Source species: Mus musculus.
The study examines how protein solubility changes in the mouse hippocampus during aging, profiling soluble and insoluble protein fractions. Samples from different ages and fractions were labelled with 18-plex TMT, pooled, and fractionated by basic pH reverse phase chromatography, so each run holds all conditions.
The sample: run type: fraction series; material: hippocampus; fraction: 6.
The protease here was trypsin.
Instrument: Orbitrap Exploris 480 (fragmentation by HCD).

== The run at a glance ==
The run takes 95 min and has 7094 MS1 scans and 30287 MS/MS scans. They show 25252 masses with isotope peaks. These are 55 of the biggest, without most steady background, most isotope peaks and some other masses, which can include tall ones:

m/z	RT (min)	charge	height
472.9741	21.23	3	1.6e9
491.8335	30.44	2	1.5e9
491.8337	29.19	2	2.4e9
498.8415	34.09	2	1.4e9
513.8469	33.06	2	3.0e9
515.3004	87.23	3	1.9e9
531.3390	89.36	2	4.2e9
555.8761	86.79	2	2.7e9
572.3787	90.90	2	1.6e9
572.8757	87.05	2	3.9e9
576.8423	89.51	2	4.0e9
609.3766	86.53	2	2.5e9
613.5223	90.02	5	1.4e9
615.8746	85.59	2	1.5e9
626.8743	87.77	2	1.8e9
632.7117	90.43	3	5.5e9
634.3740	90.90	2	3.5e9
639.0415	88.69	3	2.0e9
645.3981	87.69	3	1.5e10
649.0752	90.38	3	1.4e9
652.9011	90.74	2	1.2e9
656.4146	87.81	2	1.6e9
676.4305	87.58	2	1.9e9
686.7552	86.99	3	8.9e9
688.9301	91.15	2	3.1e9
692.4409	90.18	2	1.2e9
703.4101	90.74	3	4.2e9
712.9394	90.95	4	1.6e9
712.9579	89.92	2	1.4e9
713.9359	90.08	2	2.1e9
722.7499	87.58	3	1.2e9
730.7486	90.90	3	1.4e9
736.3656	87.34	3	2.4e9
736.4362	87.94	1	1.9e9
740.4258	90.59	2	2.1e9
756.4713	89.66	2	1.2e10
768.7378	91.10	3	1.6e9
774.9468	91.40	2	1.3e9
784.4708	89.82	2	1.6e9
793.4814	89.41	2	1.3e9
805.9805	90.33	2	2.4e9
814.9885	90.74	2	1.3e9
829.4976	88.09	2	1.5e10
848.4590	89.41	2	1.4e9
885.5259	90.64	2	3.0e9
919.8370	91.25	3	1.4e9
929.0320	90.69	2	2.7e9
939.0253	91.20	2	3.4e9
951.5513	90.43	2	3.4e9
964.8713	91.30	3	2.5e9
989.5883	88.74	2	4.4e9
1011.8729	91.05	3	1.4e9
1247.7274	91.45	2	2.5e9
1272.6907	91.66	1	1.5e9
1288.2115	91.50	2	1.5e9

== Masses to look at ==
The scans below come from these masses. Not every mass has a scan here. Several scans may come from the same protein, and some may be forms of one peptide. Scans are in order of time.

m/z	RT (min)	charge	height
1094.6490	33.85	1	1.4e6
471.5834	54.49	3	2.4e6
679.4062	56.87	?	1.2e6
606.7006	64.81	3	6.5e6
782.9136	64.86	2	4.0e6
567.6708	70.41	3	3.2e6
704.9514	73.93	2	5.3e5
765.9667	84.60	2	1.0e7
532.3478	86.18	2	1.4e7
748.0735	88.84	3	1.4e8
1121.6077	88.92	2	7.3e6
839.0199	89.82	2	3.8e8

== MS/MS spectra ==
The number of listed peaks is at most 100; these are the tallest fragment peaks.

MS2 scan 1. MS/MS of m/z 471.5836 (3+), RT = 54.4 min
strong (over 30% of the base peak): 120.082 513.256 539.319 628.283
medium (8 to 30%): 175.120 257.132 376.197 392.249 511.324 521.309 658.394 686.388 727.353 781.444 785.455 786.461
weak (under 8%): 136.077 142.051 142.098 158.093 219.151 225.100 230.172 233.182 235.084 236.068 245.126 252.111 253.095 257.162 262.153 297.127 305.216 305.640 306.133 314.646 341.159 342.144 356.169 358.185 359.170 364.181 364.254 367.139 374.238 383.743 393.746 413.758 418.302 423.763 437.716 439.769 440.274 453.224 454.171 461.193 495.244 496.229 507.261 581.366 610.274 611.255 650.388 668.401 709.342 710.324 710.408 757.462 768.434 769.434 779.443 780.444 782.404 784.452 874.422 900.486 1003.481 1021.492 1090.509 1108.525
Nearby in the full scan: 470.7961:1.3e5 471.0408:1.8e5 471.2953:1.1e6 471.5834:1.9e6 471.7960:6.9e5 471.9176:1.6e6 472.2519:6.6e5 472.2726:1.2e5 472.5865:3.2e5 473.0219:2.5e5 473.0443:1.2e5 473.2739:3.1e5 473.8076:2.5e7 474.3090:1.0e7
Possible identities: {"(tmtpro)-SFFVDHNSR": 0.99}
Fragment assignments:
| m/z | ion |
|---|---|
| 120.082 | Imm-F |
| 158.093 | y1-NH3 |
| 175.120 | y1 |
| 225.100 | internal DH-CO |
| 245.126 | y2-NH3 |
| 252.111 | internal HN |
| 253.095 | internal DH |
| 257.132 | y4^2 |
| 262.153 | y2 |
| 305.216 | tag ion |
| 305.640 | y5-H2O^2 |
| 306.133 | y5-NH3^2 |
| 314.646 | y5^2 |
| 358.185 | y3-H2O |
| 359.170 | y3-NH3 |
| 364.181 | y6^2 |
| 364.254 | a1 |
| 367.139 | internal DHN |
| 376.197 | y3 |
| 392.249 | b1 |
| 437.716 | y7^2 |
| 454.171 | internal DHNS |
| 495.244 | y4-H2O |
| 496.229 | y4-NH3 |
| 511.324 | a2 |
| 513.256 | y4 |
| 521.309 | b2-H2O |
| 539.319 | b2 |
| 610.274 | y5-H2O |
| 611.255 | y5-NH3 |
| 628.283 | y5 |
| 658.394 | a3 |
| 686.388 | b3 |
| 709.342 | y6-H2O |
| 710.324 | y6-NH3 |
| 727.353 | y6 |
| 757.462 | a4 |
| 785.455 | b4 |
| 874.422 | y7 |
| 900.486 | b5 |
| 1003.481 | y8-H2O |
| 1021.492 | y8 |

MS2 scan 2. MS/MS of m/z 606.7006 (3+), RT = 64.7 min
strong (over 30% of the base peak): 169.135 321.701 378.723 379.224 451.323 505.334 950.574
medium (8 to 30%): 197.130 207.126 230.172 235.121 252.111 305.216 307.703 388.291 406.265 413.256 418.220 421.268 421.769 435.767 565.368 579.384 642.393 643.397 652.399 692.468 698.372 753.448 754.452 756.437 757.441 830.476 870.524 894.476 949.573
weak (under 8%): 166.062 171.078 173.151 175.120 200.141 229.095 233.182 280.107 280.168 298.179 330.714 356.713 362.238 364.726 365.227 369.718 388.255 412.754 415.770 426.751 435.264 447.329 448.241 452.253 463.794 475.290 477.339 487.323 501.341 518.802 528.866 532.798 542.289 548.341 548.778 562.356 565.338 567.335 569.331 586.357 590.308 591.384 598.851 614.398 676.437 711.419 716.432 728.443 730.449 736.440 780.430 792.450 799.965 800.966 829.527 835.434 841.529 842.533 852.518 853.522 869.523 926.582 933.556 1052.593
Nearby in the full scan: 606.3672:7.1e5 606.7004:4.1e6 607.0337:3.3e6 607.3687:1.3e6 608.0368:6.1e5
Possible identities: {"(tmtpro)-TVHNIPVTSNK(tmtpro)": 0.99}
Fragment assignments:
| m/z | ion |
|---|---|
| 280.168 | internal PVT-H2O |
| 298.179 | internal PVT |
| 305.216 | tag ion |
| 321.701 | b3^2 |
| 369.718 | b4-H2O^2 |
| 378.723 | b4^2 |
| 406.265 | b1 |
| 426.751 | b5-NH3^2 |
| 435.264 | b5^2 |
| 451.323 | y1 |
| 475.290 | y6^2 |
| 477.339 | a2 |
| 487.323 | b2-H2O |
| 505.334 | b2 |
| 548.341 | y2-NH3 |
| 565.368 | y2 |
| 614.398 | a3 |
| 642.393 | b3 |
| 652.399 | y3 |
| 728.443 | a4 |
| 753.448 | y4 |
| 756.437 | b4 |
| 841.529 | a5 |
| 852.518 | y5 |
| 869.523 | b5 |
| 949.573 | y6 |

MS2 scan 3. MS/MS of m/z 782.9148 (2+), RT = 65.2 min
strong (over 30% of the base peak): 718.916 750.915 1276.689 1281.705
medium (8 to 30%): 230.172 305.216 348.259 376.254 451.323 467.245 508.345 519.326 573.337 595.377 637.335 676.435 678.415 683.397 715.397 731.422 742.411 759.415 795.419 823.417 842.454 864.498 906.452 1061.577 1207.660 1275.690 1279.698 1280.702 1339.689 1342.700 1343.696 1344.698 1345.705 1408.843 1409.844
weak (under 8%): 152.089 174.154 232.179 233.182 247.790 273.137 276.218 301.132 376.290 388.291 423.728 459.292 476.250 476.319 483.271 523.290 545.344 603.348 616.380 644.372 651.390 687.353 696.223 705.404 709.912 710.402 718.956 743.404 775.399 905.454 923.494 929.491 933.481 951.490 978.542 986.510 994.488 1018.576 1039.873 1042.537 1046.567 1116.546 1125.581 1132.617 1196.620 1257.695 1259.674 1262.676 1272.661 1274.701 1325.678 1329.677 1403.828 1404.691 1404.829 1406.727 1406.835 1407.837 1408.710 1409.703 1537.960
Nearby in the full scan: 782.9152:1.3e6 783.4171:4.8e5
Possible identities: {"(tmtpro)-AM(ox)NWM(ox)SGK(tmtpro)": 0.90}
Fragment assignments:
| m/z | ion |
|---|---|
| 305.216 | tag ion |
| 348.259 | a1 |
| 376.254 | b1 |
| 451.323 | y1 |
| 459.292 | b2-CH4SO |
| 508.345 | y2 |
| 523.290 | b2 |
| 573.337 | b3-CH4SO |
| 595.377 | y3 |
| 637.335 | b3 |
| 678.415 | y4-CH4SO |
| 742.411 | y4 |
| 750.915 | parent-CH4SO^2 |
| 759.415 | b4-CH4SO |
| 795.419 | a4 |
| 823.417 | b4 |
| 864.498 | y5-CH4SO |
| 906.452 | b5-CH4SO |
| 978.542 | y6-CH4SO |
| 1042.537 | y6 |
| 1125.581 | y7-CH4SO |

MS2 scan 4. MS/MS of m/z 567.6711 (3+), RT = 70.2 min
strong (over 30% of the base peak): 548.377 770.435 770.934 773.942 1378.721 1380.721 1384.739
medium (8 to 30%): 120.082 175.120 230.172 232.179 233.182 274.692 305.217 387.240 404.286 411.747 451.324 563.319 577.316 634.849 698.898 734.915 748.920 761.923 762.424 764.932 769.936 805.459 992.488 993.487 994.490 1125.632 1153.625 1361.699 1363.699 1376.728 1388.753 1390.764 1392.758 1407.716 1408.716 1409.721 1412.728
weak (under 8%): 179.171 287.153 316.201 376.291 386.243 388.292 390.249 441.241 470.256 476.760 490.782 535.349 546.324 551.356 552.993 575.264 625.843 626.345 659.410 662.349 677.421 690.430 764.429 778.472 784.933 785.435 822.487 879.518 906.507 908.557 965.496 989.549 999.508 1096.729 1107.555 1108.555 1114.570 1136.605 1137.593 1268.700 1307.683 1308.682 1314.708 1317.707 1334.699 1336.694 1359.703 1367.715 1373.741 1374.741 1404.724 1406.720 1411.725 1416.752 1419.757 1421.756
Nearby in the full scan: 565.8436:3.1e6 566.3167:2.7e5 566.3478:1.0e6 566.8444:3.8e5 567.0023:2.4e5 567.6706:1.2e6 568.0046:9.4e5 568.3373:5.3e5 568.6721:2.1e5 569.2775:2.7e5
Possible identities: {"(tmtpro)-VFRDTTEPK(tmtpro)": 0.99}
Fragment assignments:
| m/z | ion |
|---|---|
| 120.082 | Imm-F |
| 274.692 | y2^2 |
| 305.217 | tag ion |
| 376.291 | a1 |
| 404.286 | b1 |
| 411.747 | b4^2 |
| 451.324 | y1 |
| 548.377 | y2 |
| 551.356 | b2 |
| 577.316 | b7^2 |
| 625.843 | b8^2 |
| 626.345 | b8^2 M+1 |
| 659.410 | y3-H2O |
| 677.421 | y3 |
| 690.430 | b3-NH3 |
| 778.472 | y4 |
| 805.459 | b4-NH3 |
| 822.487 | b4 |
| 879.518 | y5 |
| 906.507 | b5-NH3 |
| 1125.632 | a7 |
| 1136.605 | b7-NH3 |
| 1153.625 | b7 |

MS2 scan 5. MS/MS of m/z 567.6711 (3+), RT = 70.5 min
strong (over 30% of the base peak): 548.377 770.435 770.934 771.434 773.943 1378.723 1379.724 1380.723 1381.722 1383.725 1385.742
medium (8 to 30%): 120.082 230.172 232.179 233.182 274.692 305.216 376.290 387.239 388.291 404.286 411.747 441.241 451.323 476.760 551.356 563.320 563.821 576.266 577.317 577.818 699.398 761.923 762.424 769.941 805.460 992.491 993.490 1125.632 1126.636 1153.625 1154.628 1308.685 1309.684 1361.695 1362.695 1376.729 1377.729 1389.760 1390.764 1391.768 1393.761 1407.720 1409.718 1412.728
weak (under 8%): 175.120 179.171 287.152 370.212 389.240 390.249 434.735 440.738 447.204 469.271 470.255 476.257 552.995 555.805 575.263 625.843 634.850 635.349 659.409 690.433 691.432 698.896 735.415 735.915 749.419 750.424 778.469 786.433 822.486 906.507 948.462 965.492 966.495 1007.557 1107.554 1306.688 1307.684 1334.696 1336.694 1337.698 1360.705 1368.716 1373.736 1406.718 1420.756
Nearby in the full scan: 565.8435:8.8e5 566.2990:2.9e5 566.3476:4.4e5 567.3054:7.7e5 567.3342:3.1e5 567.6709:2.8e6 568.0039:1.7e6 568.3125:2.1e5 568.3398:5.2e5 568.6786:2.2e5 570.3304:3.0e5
The same precursor as scan 4 and at about the same time. Recurring here: scan 4's b4^2, b7, b7^2, b8^2, y1, y2, y2^2 and y4.
Possible identities: {"(tmtpro)-VFRDTTEPK(tmtpro)": 0.99}
Fragment assignments:
| m/z | ion |
|---|---|
| 120.082 | Imm-F |
| 274.692 | y2^2 |
| 305.216 | tag ion |
| 376.290 | a1 |
| 404.286 | b1 |
| 411.747 | b4^2 |
| 451.323 | y1 |
| 548.377 | y2 |
| 551.356 | b2 |
| 577.317 | b7^2 |
| 577.818 | b7^2 M+1 |
| 625.843 | b8^2 |
| 659.409 | y3-H2O |
| 690.433 | b3-NH3 |
| 778.469 | y4 |
| 805.460 | b4-NH3 |
| 822.486 | b4 |
| 906.507 | b5-NH3 |
| 1007.557 | b6-NH3 |
| 1125.632 | a7 |
| 1126.636 | a7 M+1 |
| 1153.625 | b7 |
| 1154.628 | b7 M+1 |

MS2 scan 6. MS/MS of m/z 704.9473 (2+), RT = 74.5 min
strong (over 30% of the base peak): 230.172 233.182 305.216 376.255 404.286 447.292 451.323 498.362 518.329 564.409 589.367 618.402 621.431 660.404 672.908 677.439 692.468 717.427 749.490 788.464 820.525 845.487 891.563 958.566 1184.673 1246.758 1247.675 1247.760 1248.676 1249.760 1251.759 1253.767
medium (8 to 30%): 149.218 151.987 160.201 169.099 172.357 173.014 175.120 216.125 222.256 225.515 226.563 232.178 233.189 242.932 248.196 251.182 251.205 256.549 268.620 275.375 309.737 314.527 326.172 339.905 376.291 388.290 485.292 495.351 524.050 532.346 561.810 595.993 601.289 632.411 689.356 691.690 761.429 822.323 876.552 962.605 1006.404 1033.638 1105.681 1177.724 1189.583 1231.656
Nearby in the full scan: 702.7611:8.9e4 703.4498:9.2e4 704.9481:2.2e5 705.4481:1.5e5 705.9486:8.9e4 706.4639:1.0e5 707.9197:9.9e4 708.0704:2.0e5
Possible identities: {"(tmtpro)-AAAAAGAGLK(tmtpro)": 0.99}
Fragment assignments:
| m/z | ion |
|---|---|
| 305.216 | tag ion |
| 376.255 | b1 |
| 447.292 | b2 |
| 451.323 | y1 |
| 518.329 | b3 |
| 564.409 | y2 |
| 589.367 | b4 |
| 621.431 | y3 |
| 632.411 | a5 |
| 660.404 | b5 |
| 692.468 | y4 |
| 717.427 | b6 |
| 749.490 | y5 |
| 788.464 | b7 |
| 820.525 | y6 |
| 845.487 | b8 |
| 891.563 | y7 |
| 958.566 | b9 |
| 962.605 | y8 |
| 1033.638 | y9 |

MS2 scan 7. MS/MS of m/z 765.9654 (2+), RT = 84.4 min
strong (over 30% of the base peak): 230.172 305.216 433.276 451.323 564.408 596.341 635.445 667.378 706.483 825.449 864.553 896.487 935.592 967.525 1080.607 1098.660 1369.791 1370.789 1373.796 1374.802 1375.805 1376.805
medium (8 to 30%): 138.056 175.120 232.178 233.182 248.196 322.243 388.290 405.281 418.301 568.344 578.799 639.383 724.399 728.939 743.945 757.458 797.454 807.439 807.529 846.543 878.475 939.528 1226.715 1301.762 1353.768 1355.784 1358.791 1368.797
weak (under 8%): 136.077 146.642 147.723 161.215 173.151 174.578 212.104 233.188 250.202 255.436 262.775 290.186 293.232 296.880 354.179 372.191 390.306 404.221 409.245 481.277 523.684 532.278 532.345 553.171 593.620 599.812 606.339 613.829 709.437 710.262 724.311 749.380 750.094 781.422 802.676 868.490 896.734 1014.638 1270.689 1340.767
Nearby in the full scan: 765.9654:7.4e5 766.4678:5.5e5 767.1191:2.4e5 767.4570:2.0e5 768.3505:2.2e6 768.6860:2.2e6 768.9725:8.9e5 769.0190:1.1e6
Possible identities: {"(tmtpro)-QYAGTAALK(tmtpro)": 0.99}
Fragment assignments:
| m/z | ion |
|---|---|
| 136.077 | Imm-Y |
| 305.216 | tag ion |
| 405.281 | a1 |
| 433.276 | b1 |
| 451.323 | y1 |
| 564.408 | y2 |
| 568.344 | a2 |
| 596.341 | b2 |
| 635.445 | y3 |
| 639.383 | a3 |
| 667.378 | b3 |
| 706.483 | y4 |
| 724.399 | b4 |
| 757.458 | parent-NH3^2 |
| 797.454 | a5 |
| 807.439 | b5-H2O |
| 807.529 | y5 |
| 825.449 | b5 |
| 846.543 | y6-H2O |
| 864.553 | y6 |
| 868.490 | a6 |
| 878.475 | b6-H2O |
| 896.487 | b6 |
| 935.592 | y7 |
| 939.528 | a7 |
| 967.525 | b7 |
| 1080.607 | b8 |
| 1098.660 | y8 |

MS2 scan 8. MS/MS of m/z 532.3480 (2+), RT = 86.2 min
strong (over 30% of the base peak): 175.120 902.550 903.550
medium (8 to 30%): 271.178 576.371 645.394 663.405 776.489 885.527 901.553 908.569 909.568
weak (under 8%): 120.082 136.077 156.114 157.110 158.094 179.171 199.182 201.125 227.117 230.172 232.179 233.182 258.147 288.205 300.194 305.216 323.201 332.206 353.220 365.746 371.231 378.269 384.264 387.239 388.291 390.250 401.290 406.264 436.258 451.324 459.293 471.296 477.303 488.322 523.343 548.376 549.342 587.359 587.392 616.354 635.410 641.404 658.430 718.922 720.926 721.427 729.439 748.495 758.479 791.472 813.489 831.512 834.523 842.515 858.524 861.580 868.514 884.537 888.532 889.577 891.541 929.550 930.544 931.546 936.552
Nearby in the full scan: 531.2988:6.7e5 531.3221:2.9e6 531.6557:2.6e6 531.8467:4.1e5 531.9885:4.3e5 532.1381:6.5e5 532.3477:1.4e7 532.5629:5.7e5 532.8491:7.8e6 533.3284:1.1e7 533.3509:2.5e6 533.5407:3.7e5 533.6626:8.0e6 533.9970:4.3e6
Possible identities: {"(tmtpro)-TAVSLLR": 0.99}
Fragment assignments:
| m/z | ion |
|---|---|
| 157.110 | y1-H2O |
| 158.094 | y1-NH3 |
| 175.120 | y1 |
| 258.147 | internal AVS |
| 271.178 | y2-NH3 |
| 288.205 | y2 |
| 300.194 | internal VSL |
| 305.216 | tag ion |
| 371.231 | internal AVSL |
| 378.269 | a1 |
| 384.264 | y3-NH3 |
| 401.290 | y3 |
| 406.264 | b1 |
| 459.293 | b2-H2O |
| 471.296 | y4-NH3 |
| 477.303 | b2 |
| 488.322 | y4 |
| 523.343 | parent-H2O^2 |
| 548.376 | a3 |
| 576.371 | b3 |
| 587.392 | y5 |
| 635.410 | a4 |
| 641.404 | y6-NH3 |
| 645.394 | b4-H2O |
| 658.430 | y6 |
| 663.405 | b4 |
| 748.495 | a5 |
| 758.479 | b5-H2O |
| 776.489 | b5 |
| 861.580 | a6 |
| 889.577 | b6 |

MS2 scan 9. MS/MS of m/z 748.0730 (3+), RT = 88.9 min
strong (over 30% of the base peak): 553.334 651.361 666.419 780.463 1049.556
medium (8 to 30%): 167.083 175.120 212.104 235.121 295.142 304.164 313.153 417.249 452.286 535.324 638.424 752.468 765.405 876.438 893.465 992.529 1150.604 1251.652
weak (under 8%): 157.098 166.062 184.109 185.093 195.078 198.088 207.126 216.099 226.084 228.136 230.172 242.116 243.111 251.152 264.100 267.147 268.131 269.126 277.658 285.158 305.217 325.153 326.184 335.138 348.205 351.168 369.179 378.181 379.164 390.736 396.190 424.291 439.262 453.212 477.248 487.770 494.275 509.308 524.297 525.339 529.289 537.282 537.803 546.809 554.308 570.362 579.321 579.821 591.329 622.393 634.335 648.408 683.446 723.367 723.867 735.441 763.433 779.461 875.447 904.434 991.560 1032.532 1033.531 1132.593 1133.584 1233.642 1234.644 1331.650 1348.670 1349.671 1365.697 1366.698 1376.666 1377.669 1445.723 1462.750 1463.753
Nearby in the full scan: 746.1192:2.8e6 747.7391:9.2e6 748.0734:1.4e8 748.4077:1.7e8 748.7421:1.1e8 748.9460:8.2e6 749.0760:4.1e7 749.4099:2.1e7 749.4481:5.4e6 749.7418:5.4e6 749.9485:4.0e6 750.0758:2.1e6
Possible identities: {"(tmtpro)-FTLNPNTTGVQNPHIER": 0.99}
Fragment assignments:
| m/z | ion |
|---|---|
| 157.098 | internal GV |
| 175.120 | y1 |
| 184.109 | internal NP-CO |
| 198.088 | internal NT-H2O |
| 207.126 | internal PH-CO |
| 212.104 | internal NP |
| 216.099 | internal NT |
| 228.136 | internal LN |
| 235.121 | internal PH |
| 243.111 | internal QN |
| 251.152 | internal HI |
| 277.658 | y4^2 |
| 285.158 | internal GVQ |
| 295.142 | internal PNT-H2O |
| 304.164 | y2 |
| 305.217 | tag ion |
| 313.153 | internal PNT |
| 326.184 | y5^2 |
| 348.205 | internal PHI |
| 417.249 | y3 |
| 424.291 | a1 |
| 452.286 | b1 |
| 477.248 | internal PHIE |
| 487.770 | y8-H2O^2 |
| 525.339 | a2 |
| 535.324 | b2-H2O |
| 537.282 | y4-NH3 |
| 553.334 | b2 |
| 554.308 | y4 |
| 634.335 | y5-NH3 |
| 638.424 | a3 |
| 648.408 | b3-H2O |
| 651.361 | y5 |
| 666.419 | b3 |
| 723.367 | y13-NH3^2 |
| 723.867 | y13-NH3^2 M+1 |
| 752.468 | a4 |
| 763.433 | b4-NH3 |
| 765.405 | y6 |
| 780.463 | b4 |
| 875.447 | y7-H2O |
| 876.438 | y7-NH3 |
| 893.465 | y7 |
| 991.560 | b6 |
| 992.529 | y8 |
| 1032.532 | y9-NH3 |
| 1049.556 | y9 |
| 1132.593 | y10-H2O |
| 1133.584 | y10-NH3 |
| 1150.604 | y10 |
| 1233.642 | b9-NH3 |
| 1234.644 | b9-NH3 M+1 |
| 1251.652 | y11 |
| 1348.670 | y12-NH3 |
| 1349.671 | y12-NH3 M+1 |
| 1365.697 | y12 |
| 1366.698 | y12 M+1 |
| 1445.723 | y13-NH3 |
| 1462.750 | y13 |
| 1463.753 | y13 M+1 |

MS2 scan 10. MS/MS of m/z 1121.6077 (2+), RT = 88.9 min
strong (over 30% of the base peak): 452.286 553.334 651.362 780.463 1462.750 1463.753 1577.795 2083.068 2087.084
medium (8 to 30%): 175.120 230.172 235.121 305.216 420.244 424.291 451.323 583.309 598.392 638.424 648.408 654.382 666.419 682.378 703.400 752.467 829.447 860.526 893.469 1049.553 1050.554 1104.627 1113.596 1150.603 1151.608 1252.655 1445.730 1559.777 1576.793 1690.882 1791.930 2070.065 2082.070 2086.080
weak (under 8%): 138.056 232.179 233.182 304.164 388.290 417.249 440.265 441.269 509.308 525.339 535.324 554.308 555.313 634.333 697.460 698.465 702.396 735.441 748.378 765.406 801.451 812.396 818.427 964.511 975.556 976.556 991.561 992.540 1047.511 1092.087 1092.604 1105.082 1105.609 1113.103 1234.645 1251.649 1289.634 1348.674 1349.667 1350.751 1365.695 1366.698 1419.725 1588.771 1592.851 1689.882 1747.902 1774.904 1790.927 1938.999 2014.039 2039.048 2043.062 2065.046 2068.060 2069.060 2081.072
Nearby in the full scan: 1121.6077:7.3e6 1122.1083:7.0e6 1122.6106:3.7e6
The same neutral mass as scan 9, at another charge and at about the same time. Shared peaks include that scan's y6, y7, y8, y9, y10, y11, y12 and y13.
Possible identities: {"(tmtpro)-FTLNPNTTGVQNPHIER": 0.99}
Fragment assignments:
| m/z | ion |
|---|---|
| 175.120 | y1 |
| 304.164 | y2 |
| 305.216 | tag ion |
| 417.249 | y3 |
| 424.291 | a1 |
| 452.286 | b1 |
| 525.339 | a2 |
| 535.324 | b2-H2O |
| 553.334 | b2 |
| 554.308 | y4 |
| 634.333 | y5-NH3 |
| 638.424 | a3 |
| 648.408 | b3-H2O |
| 651.362 | y5 |
| 666.419 | b3 |
| 748.378 | y6-NH3 |
| 752.467 | a4 |
| 765.406 | y6 |
| 780.463 | b4 |
| 893.469 | y7 |
| 991.561 | b6 |
| 992.540 | y8 |
| 1049.553 | y9 |
| 1050.554 | y9 M+1 |
| 1092.604 | b7 |
| 1113.103 | parent-NH3^2 |
| 1150.603 | y10 |
| 1151.608 | y10 M+1 |
| 1251.649 | y11 |
| 1252.655 | y11 M+1 |
| 1348.674 | y12-NH3 |
| 1349.667 | y12-NH3 M+1 |
| 1365.695 | y12 |
| 1445.730 | y13-NH3 |
| 1462.750 | y13 |
| 1559.777 | y14-NH3 |
| 1576.793 | y14 |
| 1689.882 | y15 |
| 1790.927 | y16 |

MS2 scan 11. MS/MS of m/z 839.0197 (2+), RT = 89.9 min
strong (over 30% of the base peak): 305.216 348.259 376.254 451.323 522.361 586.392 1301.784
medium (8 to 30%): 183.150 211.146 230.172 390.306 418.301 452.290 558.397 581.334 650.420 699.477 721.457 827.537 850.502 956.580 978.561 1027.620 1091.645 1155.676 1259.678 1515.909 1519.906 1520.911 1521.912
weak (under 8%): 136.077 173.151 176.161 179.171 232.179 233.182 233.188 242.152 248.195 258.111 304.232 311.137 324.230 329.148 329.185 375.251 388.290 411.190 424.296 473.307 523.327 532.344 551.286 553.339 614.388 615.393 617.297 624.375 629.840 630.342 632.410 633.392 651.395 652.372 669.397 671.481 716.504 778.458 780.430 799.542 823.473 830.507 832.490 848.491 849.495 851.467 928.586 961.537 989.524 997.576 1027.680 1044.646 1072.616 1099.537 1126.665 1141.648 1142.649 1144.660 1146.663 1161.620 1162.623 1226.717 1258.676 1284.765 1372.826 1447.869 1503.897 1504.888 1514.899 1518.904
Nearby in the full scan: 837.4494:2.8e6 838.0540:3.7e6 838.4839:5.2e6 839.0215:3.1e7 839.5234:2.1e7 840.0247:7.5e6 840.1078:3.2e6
Possible identities: {"(tmtpro)-APLLQEAQAK(tmtpro)": 0.99}
Fragment assignments:
| m/z | ion |
|---|---|
| 183.150 | internal PL-CO |
| 211.146 | internal PL |
| 242.152 | internal LQ |
| 258.111 | internal QE |
| 305.216 | tag ion |
| 311.137 | internal QEA-H2O |
| 324.230 | internal PLL |
| 329.148 | internal QEA |
| 348.259 | a1 |
| 376.254 | b1 |
| 451.323 | y1 |
| 452.290 | internal PLLQ |
| 473.307 | b2 |
| 522.361 | y2 |
| 558.397 | a3 |
| 581.334 | internal PLLQE |
| 586.392 | b3 |
| 632.410 | y3-H2O |
| 633.392 | y3-NH3 |
| 650.420 | y3 |
| 651.395 | y9^2 |
| 652.372 | internal PLLQEA |
| 671.481 | a4 |
| 699.477 | b4 |
| 721.457 | y4 |
| 799.542 | a5 |
| 827.537 | b5 |
| 830.507 | parent-NH3^2 |
| 832.490 | y5-H2O |
| 850.502 | y5 |
| 928.586 | a6 |
| 956.580 | b6 |
| 961.537 | y6-NH3 |
| 978.561 | y6 |
| 1027.620 | b7 |
| 1091.645 | y7 |
| 1155.676 | b8 |
| 1226.717 | b9 |
| 1284.765 | y9-NH3 |
| 1301.784 | y9 |

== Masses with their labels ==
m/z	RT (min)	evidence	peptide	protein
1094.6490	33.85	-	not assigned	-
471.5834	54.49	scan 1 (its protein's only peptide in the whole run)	(tmtpro)-SFFVDHNSR	Hecw1 (rests on one peptide)
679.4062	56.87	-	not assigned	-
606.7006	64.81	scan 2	(tmtpro)-TVHNIPVTSNK(tmtpro)	Abr
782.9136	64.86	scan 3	(tmtpro)-AM(ox)NWM(ox)SGK(tmtpro)	Pfkm
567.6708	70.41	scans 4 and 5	(tmtpro)-VFRDTTEPK(tmtpro)	Abr
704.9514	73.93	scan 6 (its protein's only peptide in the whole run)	(tmtpro)-AAAAAGAGLK(tmtpro)	Ahnak2 (rests on one peptide)
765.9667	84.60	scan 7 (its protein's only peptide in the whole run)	(tmtpro)-QYAGTAALK(tmtpro)	Inpp5f (rests on one peptide)
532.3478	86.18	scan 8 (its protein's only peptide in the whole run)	(tmtpro)-TAVSLLR	Pkp2 (rests on one peptide)
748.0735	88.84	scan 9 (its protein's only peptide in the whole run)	(tmtpro)-FTLNPNTTGVQNPHIER	Map2k4 (rests on one peptide)
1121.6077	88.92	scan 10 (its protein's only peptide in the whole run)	(tmtpro)-FTLNPNTTGVQNPHIER	Map2k4 (rests on one peptide)
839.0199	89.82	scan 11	(tmtpro)-APLLQEAQAK(tmtpro)	Nt5dc3

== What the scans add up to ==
- Scans 2, 4 and 5: 2 peptides of Active breakpoint cluster region-related protein (Abr, A0A571BG95). These scans cover residues 810-820 and 868-876 of its 1185 residues.